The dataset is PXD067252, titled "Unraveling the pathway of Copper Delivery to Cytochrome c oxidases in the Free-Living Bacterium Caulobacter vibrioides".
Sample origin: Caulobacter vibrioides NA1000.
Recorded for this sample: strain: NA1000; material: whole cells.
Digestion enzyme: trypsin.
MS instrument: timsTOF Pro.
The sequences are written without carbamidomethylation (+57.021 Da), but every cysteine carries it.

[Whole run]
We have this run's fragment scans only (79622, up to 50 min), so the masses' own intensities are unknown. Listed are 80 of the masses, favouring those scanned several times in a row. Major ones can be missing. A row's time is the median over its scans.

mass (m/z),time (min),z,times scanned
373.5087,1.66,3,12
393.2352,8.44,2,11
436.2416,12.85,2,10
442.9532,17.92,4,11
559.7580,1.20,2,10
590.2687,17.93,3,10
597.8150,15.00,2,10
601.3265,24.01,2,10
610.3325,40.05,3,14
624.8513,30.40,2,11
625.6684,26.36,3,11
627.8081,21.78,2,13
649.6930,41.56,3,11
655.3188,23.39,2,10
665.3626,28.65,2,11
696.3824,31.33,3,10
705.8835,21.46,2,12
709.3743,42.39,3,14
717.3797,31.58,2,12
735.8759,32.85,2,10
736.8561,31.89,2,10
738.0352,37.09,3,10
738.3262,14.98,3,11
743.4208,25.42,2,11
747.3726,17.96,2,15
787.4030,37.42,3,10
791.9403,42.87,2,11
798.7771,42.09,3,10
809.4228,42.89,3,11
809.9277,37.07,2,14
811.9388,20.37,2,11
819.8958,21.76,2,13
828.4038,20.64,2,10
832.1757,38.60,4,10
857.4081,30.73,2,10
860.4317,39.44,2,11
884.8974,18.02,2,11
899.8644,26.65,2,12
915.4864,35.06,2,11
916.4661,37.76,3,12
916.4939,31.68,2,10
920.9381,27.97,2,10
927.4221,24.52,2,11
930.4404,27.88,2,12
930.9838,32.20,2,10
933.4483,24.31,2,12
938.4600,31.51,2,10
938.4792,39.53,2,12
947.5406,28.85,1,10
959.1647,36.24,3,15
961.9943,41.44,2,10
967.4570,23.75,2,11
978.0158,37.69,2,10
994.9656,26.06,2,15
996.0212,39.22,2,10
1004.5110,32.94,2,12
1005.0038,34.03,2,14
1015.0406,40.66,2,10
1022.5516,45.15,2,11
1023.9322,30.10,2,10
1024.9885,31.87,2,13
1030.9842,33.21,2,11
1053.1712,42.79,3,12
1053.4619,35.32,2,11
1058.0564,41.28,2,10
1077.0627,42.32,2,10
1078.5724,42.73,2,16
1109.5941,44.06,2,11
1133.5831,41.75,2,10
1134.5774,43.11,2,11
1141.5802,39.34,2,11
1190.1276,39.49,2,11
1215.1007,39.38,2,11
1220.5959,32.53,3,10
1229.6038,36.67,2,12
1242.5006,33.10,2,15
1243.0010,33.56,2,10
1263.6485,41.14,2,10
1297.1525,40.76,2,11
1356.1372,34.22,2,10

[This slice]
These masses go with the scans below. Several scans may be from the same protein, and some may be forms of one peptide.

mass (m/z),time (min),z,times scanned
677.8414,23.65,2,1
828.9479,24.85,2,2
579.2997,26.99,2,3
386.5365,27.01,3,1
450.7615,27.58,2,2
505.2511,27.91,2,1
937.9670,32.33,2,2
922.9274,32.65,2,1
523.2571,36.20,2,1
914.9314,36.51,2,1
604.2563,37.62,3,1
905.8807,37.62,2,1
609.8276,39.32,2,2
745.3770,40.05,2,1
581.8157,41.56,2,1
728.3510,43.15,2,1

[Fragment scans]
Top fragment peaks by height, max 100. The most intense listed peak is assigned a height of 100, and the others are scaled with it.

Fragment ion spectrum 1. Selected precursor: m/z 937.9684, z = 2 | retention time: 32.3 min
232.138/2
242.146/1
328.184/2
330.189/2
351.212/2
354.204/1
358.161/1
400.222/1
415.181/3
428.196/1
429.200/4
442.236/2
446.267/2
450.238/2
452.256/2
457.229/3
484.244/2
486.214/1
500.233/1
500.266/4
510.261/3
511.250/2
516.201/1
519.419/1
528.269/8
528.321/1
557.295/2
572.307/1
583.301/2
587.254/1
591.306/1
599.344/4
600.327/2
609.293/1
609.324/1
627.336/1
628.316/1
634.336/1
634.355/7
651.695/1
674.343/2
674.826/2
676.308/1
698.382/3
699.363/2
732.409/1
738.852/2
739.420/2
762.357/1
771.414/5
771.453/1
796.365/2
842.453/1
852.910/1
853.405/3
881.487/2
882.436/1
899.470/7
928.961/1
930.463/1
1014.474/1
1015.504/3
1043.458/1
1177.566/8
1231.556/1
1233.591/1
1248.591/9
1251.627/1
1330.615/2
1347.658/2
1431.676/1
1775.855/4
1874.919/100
Possible sequences:
1) VALDEVAYDGAHSTTIGR: 0.99
Peak annotations: 232.138 y(2); 358.161 LDE internal; 415.181 DEVA internal; 429.200 ALDE internal; 446.267 y(4); 450.238 y(9)²⁺; 457.229 LDEV internal; 510.261 b(5)-H2O; 528.269 b(5); 599.344 a(6); 609.324 b(6)-H2O; 627.336 b(6); 634.355 y(6); 674.343 y(13)²⁺; 698.382 b(7); 738.852 y(14)²⁺; 771.414 y(7); 796.365 y(15)²⁺; 842.453 y(8); 852.910 y(16)²⁺; 882.436 y(9)-NH3; 899.470 y(9); 928.961 precursor-H2O²⁺; 1177.566 y(11); 1231.556 y(12)-NH3; 1248.591 y(12); 1330.615 y(13)-NH3; 1347.658 y(13); 1775.855 y(17); 1874.919 precursor

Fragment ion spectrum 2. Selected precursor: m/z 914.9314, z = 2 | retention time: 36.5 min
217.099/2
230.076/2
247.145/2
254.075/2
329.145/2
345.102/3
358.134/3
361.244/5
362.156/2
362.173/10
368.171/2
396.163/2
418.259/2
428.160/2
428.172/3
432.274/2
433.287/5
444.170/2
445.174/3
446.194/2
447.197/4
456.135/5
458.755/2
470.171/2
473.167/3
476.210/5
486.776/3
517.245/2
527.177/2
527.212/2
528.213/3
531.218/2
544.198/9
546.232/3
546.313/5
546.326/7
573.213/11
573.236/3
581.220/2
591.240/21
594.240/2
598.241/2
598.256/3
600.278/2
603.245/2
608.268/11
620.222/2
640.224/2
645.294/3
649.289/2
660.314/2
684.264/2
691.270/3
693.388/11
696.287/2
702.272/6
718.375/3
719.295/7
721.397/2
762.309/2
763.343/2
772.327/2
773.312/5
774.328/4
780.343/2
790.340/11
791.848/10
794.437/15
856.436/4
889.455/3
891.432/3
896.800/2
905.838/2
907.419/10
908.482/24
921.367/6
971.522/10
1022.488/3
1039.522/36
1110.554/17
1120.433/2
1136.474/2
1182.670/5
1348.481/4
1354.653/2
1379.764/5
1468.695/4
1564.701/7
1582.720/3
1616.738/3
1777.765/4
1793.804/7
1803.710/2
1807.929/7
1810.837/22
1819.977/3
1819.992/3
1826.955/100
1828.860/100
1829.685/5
Possible sequences:
1) FVDNDQAMNTFNATLK: 0.98
Peak annotations: 247.145 b(2); 329.145 VDN internal; 345.102 DND internal; 358.134 NDQ internal; 361.244 y(3); 362.173 b(3); 432.274 y(4); 444.170 VDND internal; 476.210 b(4); 546.326 y(5); 573.236 b(5)-H2O; 591.240 b(5); 693.388 y(6); 702.272 b(6)-NH3; 719.295 b(6); 772.327 b(7)-H2O; 773.312 b(7)-NH3; 790.340 b(7); 791.848 y(14)²⁺; 794.437 y(7); 908.482 y(8); 921.367 b(8); 1022.488 y(9)-NH3; 1039.522 y(9); 1110.554 y(10); 1136.474 b(10); 1564.701 y(14)-H2O; 1582.720 y(14); 1828.860 precursor

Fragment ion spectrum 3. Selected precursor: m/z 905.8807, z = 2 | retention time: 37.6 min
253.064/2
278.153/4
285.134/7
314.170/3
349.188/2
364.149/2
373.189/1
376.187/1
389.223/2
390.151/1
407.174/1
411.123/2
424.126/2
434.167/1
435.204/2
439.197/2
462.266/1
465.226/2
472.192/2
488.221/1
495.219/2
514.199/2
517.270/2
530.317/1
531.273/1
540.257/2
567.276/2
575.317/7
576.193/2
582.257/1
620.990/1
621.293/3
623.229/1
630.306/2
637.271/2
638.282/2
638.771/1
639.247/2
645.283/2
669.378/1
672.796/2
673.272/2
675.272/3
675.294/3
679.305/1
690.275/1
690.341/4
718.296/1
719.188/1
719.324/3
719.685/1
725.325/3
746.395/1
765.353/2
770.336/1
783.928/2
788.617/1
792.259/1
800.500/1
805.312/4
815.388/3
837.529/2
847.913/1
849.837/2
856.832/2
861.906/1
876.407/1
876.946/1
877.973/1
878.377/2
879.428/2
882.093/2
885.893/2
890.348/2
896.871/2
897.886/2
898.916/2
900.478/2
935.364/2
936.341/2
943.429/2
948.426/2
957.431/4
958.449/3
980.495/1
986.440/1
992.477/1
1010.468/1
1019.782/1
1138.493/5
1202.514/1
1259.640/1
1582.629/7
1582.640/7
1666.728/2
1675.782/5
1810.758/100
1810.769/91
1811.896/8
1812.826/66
Possible sequences:
1) IDFCHMMADDETLGR: 0.90
Peak annotations: 376.187 b(3); 495.219 y(9)-H2O²⁺; 575.317 y(5); 638.282 y(11)²⁺; 645.283 a(5); 673.272 b(5); 690.341 y(6); 718.296 y(12)²⁺; 876.407 y(8); 896.871 precursor-H2O²⁺; 935.364 b(7); 1138.493 y(10); 1582.640 y(13); 1810.758 precursor

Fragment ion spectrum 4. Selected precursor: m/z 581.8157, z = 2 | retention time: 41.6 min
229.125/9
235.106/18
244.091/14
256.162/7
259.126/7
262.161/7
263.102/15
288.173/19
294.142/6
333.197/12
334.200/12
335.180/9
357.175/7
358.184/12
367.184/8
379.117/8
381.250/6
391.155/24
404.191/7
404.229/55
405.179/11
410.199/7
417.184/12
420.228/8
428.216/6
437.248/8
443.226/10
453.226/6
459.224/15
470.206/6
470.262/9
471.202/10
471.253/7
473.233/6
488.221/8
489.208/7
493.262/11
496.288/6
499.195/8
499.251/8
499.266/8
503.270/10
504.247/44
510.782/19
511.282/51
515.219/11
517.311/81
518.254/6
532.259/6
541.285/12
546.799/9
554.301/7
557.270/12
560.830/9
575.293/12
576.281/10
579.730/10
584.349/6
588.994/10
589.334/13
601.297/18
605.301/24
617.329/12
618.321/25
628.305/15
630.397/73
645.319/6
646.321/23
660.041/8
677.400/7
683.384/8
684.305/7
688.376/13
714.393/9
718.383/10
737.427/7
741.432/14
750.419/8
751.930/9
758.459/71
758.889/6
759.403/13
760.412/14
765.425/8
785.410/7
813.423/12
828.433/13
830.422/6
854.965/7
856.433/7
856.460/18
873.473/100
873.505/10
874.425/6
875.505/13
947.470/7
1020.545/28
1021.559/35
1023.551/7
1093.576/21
Possible sequences:
1) AAFDQLIAWK: 0.99
Peak annotations: 333.197 y(2); 357.175 DQL internal; 404.229 y(3); 405.179 b(4); 437.248 y(7)²⁺; 470.262 DQLI internal; 504.247 FDQL internal; 510.782 y(8)²⁺; 515.219 b(5)-H2O; 517.311 y(4); 618.321 a(6); 628.305 b(6)-H2O; 630.397 y(5); 646.321 b(6); 741.432 y(6)-NH3; 758.459 y(6); 759.403 b(7); 813.423 b(8)-NH3; 856.460 y(7)-NH3; 873.473 y(7); 1020.545 y(8)

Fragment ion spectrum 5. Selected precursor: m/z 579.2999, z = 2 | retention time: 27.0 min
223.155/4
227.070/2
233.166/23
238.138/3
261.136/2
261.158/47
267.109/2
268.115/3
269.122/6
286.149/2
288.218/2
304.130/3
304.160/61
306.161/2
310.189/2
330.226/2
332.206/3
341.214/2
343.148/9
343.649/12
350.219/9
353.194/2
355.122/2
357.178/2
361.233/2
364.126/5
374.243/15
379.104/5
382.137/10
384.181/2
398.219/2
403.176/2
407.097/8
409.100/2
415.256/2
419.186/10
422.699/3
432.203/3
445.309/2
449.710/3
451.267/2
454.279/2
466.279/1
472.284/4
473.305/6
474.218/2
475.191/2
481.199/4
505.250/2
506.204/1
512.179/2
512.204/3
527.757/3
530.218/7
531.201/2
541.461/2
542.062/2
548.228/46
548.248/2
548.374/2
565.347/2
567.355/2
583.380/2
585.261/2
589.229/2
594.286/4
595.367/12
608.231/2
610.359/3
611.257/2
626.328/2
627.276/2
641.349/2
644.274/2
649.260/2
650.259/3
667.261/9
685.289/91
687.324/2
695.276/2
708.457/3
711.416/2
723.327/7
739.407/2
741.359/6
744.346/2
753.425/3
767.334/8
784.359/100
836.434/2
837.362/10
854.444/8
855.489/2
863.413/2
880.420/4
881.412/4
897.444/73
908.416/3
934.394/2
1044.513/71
Possible sequences:
1) IFLVHEDER: 0.99
Peak annotations: 233.166 a(2); 261.158 b(2); 267.109 HE internal; 286.149 y(2)-H2O; 304.160 y(2); 343.148 y(5)²⁺; 350.219 LVH internal; 364.126 HED-H2O internal; 374.243 b(3); 382.137 HED internal; 419.186 y(3); 473.305 b(4); 481.199 VHED internal; 530.218 y(4)-H2O; 531.201 y(4)-NH3; 548.228 y(4); 610.359 b(5); 685.289 y(5); 711.416 a(6); 739.407 b(6); 767.334 y(6)-NH3; 784.359 y(6); 836.434 b(7)-H2O; 854.444 b(7); 880.420 y(7)-NH3; 897.444 y(7); 1044.513 y(8)

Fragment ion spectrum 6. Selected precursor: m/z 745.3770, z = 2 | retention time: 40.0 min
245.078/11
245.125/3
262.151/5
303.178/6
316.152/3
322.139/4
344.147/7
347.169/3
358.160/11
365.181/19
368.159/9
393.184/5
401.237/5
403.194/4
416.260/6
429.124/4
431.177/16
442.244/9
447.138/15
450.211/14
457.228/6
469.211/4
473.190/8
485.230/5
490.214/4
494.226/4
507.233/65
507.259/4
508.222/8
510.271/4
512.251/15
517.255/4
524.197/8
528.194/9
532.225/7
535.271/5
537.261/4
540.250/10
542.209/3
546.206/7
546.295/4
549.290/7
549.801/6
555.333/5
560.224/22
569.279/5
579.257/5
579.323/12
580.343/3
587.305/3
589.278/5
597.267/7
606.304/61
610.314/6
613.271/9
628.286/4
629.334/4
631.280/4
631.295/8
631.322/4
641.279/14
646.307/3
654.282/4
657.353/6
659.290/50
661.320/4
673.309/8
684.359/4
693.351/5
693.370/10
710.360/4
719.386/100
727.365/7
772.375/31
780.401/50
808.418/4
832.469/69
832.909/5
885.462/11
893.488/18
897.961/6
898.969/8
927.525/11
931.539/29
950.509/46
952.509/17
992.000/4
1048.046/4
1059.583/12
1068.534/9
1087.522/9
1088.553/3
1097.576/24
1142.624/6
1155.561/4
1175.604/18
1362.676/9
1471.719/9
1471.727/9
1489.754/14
Possible sequences:
1) ATGYFGLSNYLGAR: 0.99
Peak annotations: 303.178 y(3); 416.260 y(4); 512.251 a(5); 540.250 b(5); 549.290 y(10)²⁺; 579.257 b(6)-H2O; 579.323 y(5); 597.267 b(6); 693.370 y(6); 710.360 b(7); 780.401 y(7); 893.488 y(8); 950.509 y(9); 1097.576 y(10); 1489.754 precursor
Likely co-fragmented peptide: SDIDEVILVGGMSR [z=2] - 262.151 y(2); 316.152 b(3); 431.177 b(4); 450.211 y(4); 507.233 y(5); 560.224 b(5); 606.304 y(6); 659.290 b(6); 719.386 y(7); 772.375 b(7); 832.469 y(8); 885.462 b(8); 931.539 y(9); 1175.604 y(11)

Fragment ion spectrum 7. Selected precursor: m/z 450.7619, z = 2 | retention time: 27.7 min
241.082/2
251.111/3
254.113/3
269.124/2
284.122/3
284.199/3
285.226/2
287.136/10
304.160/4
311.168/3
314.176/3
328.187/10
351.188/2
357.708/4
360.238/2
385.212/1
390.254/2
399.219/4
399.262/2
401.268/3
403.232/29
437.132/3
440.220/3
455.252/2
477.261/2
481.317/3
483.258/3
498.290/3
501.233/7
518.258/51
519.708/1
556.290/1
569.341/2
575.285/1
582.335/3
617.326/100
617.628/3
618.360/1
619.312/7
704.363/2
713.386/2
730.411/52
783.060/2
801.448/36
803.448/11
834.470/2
Possible sequences:
1) VAIVDVER: 0.99
Peak annotations: 284.199 b(3); 287.136 y(2)-NH3; 304.160 y(2); 328.187 IVD internal; 403.232 y(3); 498.290 b(5); 501.233 y(4)-NH3; 518.258 y(4); 617.326 y(5); 713.386 y(6)-NH3; 730.411 y(6); 801.448 y(7)

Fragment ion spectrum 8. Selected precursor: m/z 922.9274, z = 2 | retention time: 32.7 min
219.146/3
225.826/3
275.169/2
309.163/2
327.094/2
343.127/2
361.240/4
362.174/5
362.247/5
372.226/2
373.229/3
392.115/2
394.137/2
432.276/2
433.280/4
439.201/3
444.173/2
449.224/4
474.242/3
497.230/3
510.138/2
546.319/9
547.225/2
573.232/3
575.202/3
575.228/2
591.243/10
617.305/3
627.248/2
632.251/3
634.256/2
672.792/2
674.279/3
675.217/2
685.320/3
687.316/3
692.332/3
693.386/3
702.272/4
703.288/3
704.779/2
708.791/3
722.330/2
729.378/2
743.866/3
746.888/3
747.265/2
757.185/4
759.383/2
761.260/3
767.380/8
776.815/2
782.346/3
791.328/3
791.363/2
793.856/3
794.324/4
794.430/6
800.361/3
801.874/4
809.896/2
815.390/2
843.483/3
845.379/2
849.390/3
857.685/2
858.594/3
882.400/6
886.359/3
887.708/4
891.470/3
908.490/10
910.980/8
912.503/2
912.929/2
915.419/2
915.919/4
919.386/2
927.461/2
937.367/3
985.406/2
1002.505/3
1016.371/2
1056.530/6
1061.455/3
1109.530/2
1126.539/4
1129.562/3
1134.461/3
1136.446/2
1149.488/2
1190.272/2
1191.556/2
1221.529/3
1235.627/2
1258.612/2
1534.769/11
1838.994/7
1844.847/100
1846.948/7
Compared with scan 2, this peptide measures about 15.99 Da heavier. Shared peaks include scan 2's b(3), b(5), y(3), y(4), y(5), y(6), y(7) and y(8). Moved by the same mass: scan 2's b(8) to 937.367, y(10) to 1126.539.
Possible sequences:
1) FVDNDQAM(+15.99)NTFNATLK: 0.98
Peak annotations: 219.146 a(2); 361.240 y(3); 362.174 b(3); 432.276 y(4); 546.319 y(5); 573.232 b(5)-H2O; 591.243 b(5); 685.320 y(12)²⁺; 693.386 y(6); 702.272 b(6)-NH3; 791.328 y(14)-NH3²⁺; 794.430 y(7); 849.390 y(15)²⁺; 891.470 y(8)-NH3; 908.490 y(8); 937.367 b(8); 1109.530 y(10)-NH3; 1126.539 y(10); 1134.461 b(10)-H2O

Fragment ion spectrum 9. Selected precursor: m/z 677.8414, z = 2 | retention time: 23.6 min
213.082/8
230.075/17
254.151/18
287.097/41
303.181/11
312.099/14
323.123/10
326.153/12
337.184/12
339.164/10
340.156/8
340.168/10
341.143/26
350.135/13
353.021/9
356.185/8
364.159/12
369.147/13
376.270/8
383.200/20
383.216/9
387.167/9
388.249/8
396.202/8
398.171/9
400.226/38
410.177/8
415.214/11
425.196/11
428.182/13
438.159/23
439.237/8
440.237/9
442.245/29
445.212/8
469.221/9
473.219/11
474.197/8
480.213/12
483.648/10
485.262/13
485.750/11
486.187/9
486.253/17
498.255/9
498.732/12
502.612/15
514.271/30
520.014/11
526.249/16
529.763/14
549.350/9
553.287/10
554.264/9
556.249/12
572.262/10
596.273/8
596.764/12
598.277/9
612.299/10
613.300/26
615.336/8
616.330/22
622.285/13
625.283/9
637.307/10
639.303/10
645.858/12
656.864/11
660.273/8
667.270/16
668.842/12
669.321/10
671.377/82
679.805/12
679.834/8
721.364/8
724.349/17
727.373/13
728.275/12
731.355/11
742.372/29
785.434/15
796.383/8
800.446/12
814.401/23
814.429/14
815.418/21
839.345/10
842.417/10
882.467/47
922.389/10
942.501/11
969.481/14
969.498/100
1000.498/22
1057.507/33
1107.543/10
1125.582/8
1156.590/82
Possible sequences: unknown

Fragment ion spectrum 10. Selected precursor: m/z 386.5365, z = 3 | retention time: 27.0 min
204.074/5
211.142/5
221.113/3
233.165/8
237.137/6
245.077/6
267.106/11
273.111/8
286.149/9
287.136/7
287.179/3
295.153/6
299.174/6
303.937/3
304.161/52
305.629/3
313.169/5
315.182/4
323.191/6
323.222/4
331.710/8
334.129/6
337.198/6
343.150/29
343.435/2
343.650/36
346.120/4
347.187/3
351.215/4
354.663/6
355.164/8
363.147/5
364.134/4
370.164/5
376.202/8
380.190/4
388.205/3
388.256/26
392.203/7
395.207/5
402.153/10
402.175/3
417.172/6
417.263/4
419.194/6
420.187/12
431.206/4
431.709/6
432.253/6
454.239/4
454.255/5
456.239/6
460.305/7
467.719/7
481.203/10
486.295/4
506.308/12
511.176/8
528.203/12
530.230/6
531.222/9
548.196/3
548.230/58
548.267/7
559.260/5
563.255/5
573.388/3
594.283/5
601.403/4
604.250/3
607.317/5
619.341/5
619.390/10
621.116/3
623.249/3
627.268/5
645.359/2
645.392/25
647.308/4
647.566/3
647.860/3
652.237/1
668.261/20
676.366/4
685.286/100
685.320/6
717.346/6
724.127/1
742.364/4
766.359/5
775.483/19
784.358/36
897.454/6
The same neutral mass as scan 5, in a different charge state and at about the same time. Recurring here: that scan's y(2), y(3), y(4), y(5), y(5)²⁺, y(6) and y(7).
Possible sequences:
1) IFLVHEDER: 0.99
Peak annotations: 233.165 a(2); 286.149 y(2)-H2O; 287.136 y(2)-NH3; 304.161 y(2); 343.150 y(5)²⁺; 419.194 y(3); 481.203 VHED internal; 511.176 HEDE internal; 530.230 y(4)-H2O; 548.230 y(4); 668.261 y(5)-NH3; 685.286 y(5); 766.359 y(6)-H2O; 784.358 y(6); 897.454 y(7)

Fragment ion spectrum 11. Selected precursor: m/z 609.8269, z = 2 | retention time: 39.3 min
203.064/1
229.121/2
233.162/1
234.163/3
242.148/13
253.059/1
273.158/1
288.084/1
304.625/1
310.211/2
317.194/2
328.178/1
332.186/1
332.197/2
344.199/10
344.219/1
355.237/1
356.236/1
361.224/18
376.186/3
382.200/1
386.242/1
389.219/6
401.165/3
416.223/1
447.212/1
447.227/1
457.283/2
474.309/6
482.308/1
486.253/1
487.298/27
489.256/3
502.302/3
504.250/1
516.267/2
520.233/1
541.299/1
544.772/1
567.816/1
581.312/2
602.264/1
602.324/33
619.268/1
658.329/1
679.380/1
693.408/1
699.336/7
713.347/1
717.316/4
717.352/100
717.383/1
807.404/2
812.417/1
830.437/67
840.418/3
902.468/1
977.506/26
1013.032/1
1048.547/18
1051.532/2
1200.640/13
Possible sequences:
1) GLAFIDDGLAAR: 0.99
Peak annotations: 242.148 b(3); 288.084 DDG internal; 317.194 y(3); 332.197 LAF internal; 361.224 a(4); 376.186 FID internal; 389.219 b(4); 401.165 IDDG internal; 447.227 AFID internal; 474.309 a(5); 487.298 y(5); 489.256 y(9)²⁺; 502.302 b(5); 516.267 y(10)-NH3²⁺; 581.312 y(11)²⁺; 602.324 y(6); 699.336 y(7)-H2O; 717.352 y(7); 812.417 y(8)-H2O; 830.437 y(8); 902.468 b(9); 977.506 y(9); 1048.547 y(10)

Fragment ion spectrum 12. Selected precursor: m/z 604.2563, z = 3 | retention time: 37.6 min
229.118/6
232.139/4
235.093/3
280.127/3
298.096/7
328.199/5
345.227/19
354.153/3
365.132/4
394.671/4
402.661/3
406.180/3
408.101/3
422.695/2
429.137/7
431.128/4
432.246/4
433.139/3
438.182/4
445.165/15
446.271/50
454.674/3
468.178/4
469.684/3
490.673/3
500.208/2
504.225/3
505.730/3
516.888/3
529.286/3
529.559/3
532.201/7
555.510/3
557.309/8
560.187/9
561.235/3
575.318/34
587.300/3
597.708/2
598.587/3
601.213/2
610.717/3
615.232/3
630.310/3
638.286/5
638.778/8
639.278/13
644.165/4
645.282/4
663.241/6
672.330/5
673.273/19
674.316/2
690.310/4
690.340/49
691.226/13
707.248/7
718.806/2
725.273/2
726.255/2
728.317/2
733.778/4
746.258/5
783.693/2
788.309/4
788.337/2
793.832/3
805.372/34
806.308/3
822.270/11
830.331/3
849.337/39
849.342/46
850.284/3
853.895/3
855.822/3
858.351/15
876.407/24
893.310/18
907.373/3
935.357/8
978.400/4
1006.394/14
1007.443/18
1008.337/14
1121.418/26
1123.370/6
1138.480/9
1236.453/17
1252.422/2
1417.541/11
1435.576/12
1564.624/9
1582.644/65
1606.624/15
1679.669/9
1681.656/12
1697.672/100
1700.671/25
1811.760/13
The same neutral mass as scan 3, in a different charge state and at about the same time. Recurring here: scan 3's b(5), b(7), y(5), y(6), y(8), y(10) and y(13).
Possible sequences:
1) IDFCHMMADDETLGR: 0.99
Peak annotations: 229.118 b(2); 232.139 y(2); 298.096 CH internal; 328.199 y(3)-NH3; 345.227 y(3); 394.671 y(7)-NH3²⁺; 402.661 b(6)²⁺; 429.137 CHM internal; 433.139 MADD internal; 445.165 FCH internal; 446.271 y(4); 468.178 b(7)²⁺; 504.225 y(9)²⁺; 557.309 y(5)-H2O; 561.235 y(10)-NH3²⁺; 575.318 y(5); 598.587 precursor-NH3³⁺; 645.282 a(5); 672.330 y(6)-H2O; 673.273 b(5); 690.340 y(6); 733.778 b(12)²⁺; 788.337 y(7)-NH3; 805.372 y(7); 849.337 y(14)²⁺; 876.407 y(8); 935.357 b(7); 978.400 a(8); 1006.394 b(8); 1007.443 y(9); 1121.418 b(9); 1138.480 y(10); 1236.453 b(10); 1435.576 y(12); 1564.624 y(13)-H2O; 1582.644 y(13); 1679.669 y(14)-H2O; 1697.672 y(14)

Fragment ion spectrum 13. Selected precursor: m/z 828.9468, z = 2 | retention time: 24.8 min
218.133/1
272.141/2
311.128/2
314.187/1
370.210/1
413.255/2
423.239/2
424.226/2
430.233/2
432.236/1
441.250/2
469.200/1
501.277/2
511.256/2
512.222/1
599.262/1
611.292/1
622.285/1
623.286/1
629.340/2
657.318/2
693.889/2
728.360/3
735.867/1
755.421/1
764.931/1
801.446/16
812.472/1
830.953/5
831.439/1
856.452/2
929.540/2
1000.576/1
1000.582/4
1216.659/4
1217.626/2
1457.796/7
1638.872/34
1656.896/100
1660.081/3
Possible sequences:
1) QAAGLSEAKPVSTIER: 0.90
Peak annotations: 423.239 b(5)-H2O; 424.226 b(5)-NH3; 441.250 b(5); 501.277 y(4)-NH3; 511.256 b(6)-NH3; 657.318 b(7); 693.889 y(13)²⁺; 728.360 b(8); 764.931 y(15)²⁺; 801.446 y(7); 856.452 b(9); 929.540 y(8); 1000.576 y(9); 1216.659 y(11); 1457.796 y(14); 1656.896 precursor

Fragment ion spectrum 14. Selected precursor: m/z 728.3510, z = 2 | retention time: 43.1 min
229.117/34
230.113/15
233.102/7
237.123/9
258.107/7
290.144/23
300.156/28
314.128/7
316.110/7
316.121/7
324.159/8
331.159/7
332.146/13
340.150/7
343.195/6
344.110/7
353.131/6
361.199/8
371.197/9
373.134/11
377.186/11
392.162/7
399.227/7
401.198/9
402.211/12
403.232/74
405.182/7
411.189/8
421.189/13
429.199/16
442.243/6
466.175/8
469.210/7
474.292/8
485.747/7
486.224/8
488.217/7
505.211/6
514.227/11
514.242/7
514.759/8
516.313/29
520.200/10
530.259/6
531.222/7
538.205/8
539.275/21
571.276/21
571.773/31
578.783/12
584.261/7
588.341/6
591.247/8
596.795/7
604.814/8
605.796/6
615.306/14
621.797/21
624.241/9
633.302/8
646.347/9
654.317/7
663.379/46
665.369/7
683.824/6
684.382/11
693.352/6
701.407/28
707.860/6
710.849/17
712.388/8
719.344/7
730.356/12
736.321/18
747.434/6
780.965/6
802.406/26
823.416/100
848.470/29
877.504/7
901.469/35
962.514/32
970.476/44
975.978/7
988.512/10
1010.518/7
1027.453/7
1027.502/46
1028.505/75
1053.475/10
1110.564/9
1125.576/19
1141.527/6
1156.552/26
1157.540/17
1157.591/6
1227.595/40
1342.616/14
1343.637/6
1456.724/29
Possible sequences:
1) LDAEGFCFIIDR: 0.99
Peak annotations: 229.117 b(2); 258.107 AEG internal; 290.144 y(2); 300.156 b(3); 373.134 DAEG internal; 403.232 y(3); 411.189 b(4)-H2O; 421.189 CFI internal; 429.199 b(4); 485.747 y(7)²⁺; 486.224 b(5); 516.313 y(4); 578.783 y(9)²⁺; 646.347 y(5)-NH3; 663.379 y(5); 719.344 precursor-H2O²⁺; 823.416 y(6); 970.476 y(7); 1027.502 y(8); 1053.475 b(9); 1156.552 y(9); 1227.595 y(10); 1342.616 y(11)

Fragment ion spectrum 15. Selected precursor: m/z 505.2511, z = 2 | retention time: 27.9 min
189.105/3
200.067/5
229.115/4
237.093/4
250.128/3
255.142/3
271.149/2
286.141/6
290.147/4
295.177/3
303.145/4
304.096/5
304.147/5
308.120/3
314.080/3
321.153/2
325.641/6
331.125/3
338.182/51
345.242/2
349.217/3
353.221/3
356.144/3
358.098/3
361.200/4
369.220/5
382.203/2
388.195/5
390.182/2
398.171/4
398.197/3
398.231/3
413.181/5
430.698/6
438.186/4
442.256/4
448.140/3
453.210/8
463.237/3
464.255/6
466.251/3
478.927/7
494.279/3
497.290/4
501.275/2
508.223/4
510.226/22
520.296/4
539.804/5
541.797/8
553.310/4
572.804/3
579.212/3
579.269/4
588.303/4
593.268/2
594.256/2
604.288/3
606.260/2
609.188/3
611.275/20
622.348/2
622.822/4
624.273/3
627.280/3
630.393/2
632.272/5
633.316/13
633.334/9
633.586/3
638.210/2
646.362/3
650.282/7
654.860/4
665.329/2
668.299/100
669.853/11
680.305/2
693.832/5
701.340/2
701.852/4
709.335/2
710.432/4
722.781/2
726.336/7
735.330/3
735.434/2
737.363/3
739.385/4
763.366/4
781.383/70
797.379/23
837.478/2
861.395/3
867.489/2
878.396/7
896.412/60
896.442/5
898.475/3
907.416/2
Possible sequences:
1) LDLGTGDYR: 0.99
Peak annotations: 229.115 b(2); 286.141 DLG internal; 321.153 y(2)-NH3; 331.125 GTGD internal; 338.182 y(2); 453.210 y(3); 510.226 y(4); 593.268 y(5)-H2O; 594.256 y(5)-NH3; 611.275 y(5); 650.282 y(6)-H2O; 668.299 y(6); 763.366 y(7)-H2O; 781.383 y(7); 878.396 y(8)-H2O; 896.412 y(8)
Likely co-fragmented peptide: LVAFDTTSR [z=2] - 579.269 y(5); 726.336 y(6); 797.379 y(7); 896.442 y(8)

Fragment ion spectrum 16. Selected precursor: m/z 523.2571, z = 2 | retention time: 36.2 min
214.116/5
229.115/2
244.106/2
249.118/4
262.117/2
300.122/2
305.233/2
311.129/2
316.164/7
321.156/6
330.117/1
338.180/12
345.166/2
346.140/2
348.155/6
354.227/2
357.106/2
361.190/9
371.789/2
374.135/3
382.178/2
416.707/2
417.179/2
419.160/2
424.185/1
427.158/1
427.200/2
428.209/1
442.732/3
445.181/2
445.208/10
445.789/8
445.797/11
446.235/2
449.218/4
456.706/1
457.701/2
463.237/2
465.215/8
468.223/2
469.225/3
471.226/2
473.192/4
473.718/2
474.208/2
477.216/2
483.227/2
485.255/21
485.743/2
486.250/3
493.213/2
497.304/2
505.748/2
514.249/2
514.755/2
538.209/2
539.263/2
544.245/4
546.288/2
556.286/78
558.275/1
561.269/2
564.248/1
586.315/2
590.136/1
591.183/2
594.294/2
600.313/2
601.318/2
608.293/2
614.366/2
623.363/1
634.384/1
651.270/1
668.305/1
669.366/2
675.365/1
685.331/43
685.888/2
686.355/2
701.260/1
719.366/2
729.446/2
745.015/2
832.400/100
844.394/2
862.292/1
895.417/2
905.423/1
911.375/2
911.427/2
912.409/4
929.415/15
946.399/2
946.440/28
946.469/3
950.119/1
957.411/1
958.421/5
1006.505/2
Possible sequences:
1) VNFEAFYR: 0.99
Peak annotations: 214.116 b(2); 262.117 NF internal; 321.156 y(2)-NH3; 338.180 y(2); 348.155 FEA internal; 361.190 b(3); 382.178 AFY internal; 416.707 y(6)²⁺; 465.215 y(7)-NH3²⁺; 468.223 y(3)-NH3; 473.718 y(7)²⁺; 485.255 y(3); 514.249 precursor-H2O²⁺; 514.755 precursor-NH3²⁺; 539.263 y(4)-NH3; 544.245 b(5)-NH3; 556.286 y(4); 561.269 b(5); 668.305 y(5)-NH3; 685.331 y(5); 832.400 y(6); 929.415 y(7)-NH3; 946.440 y(7)

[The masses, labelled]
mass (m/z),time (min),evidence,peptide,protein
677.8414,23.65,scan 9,unlabelled,-
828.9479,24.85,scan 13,QAAGLSEAKPVSTIER,GumN superfamily protein (A0A0H3CEF6)
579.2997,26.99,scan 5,IFLVHEDER,3-methylmercaptopropionyl-CoA ligase (A0A0H3C6D9)
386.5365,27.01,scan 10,IFLVHEDER,3-methylmercaptopropionyl-CoA ligase (A0A0H3C6D9)
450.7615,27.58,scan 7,VAIVDVER,3-methylmercaptopropionyl-CoA ligase (A0A0H3C6D9)
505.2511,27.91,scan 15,LDLGTGDYR,hfsK
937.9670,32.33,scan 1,VALDEVAYDGAHSTTIGR,GumN superfamily protein (A0A0H3CEF6)
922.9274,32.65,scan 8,FVDNDQAM(+15.99)NTFNATLK,cpaM
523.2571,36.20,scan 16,VNFEAFYR,3-methylmercaptopropionyl-CoA ligase (A0A0H3C6D9)
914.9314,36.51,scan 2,FVDNDQAMNTFNATLK,cpaM
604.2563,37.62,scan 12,IDFCHMMADDETLGR,hfsK
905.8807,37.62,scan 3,IDFCHMMADDETLGR,hfsK
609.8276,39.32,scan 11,GLAFIDDGLAAR,cpaM
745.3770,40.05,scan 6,ATGYFGLSNYLGAR,cpaM
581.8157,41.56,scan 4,AAFDQLIAWK,hfsK
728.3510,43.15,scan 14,LDAEGFCFIIDR,3-methylmercaptopropionyl-CoA ligase (A0A0H3C6D9)

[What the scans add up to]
- Scans 1 and 13: 2 peptides of GumN superfamily protein (CCNA_03815, A0A0H3CEF6). These scans cover residues 167-182 and 220-237 of its 322 residues.
- Scans 2, 6, 8 and 11: 3 peptides of Polysaccharide deacetylase cpaM (cpaM, A0A0H3CCI5). These scans cover residues 274-303 and 306-317 of its 394 residues.
- Scans 3, 4, 12 and 15: 3 peptides of GNAT-family holdfast biogenesis protein HfsK (hfsK, A0A0H3CE47). These scans cover residues 113-127, 186-195 and 290-298 of its 361 residues.
- Scans 5, 7, 10, 14 and 16: 4 peptides of 3-methylmercaptopropionyl-CoA ligase (CCNA_01382, A0A0H3C6D9). These scans cover residues 66-82, 149-156 and 467-478 of its 583 residues.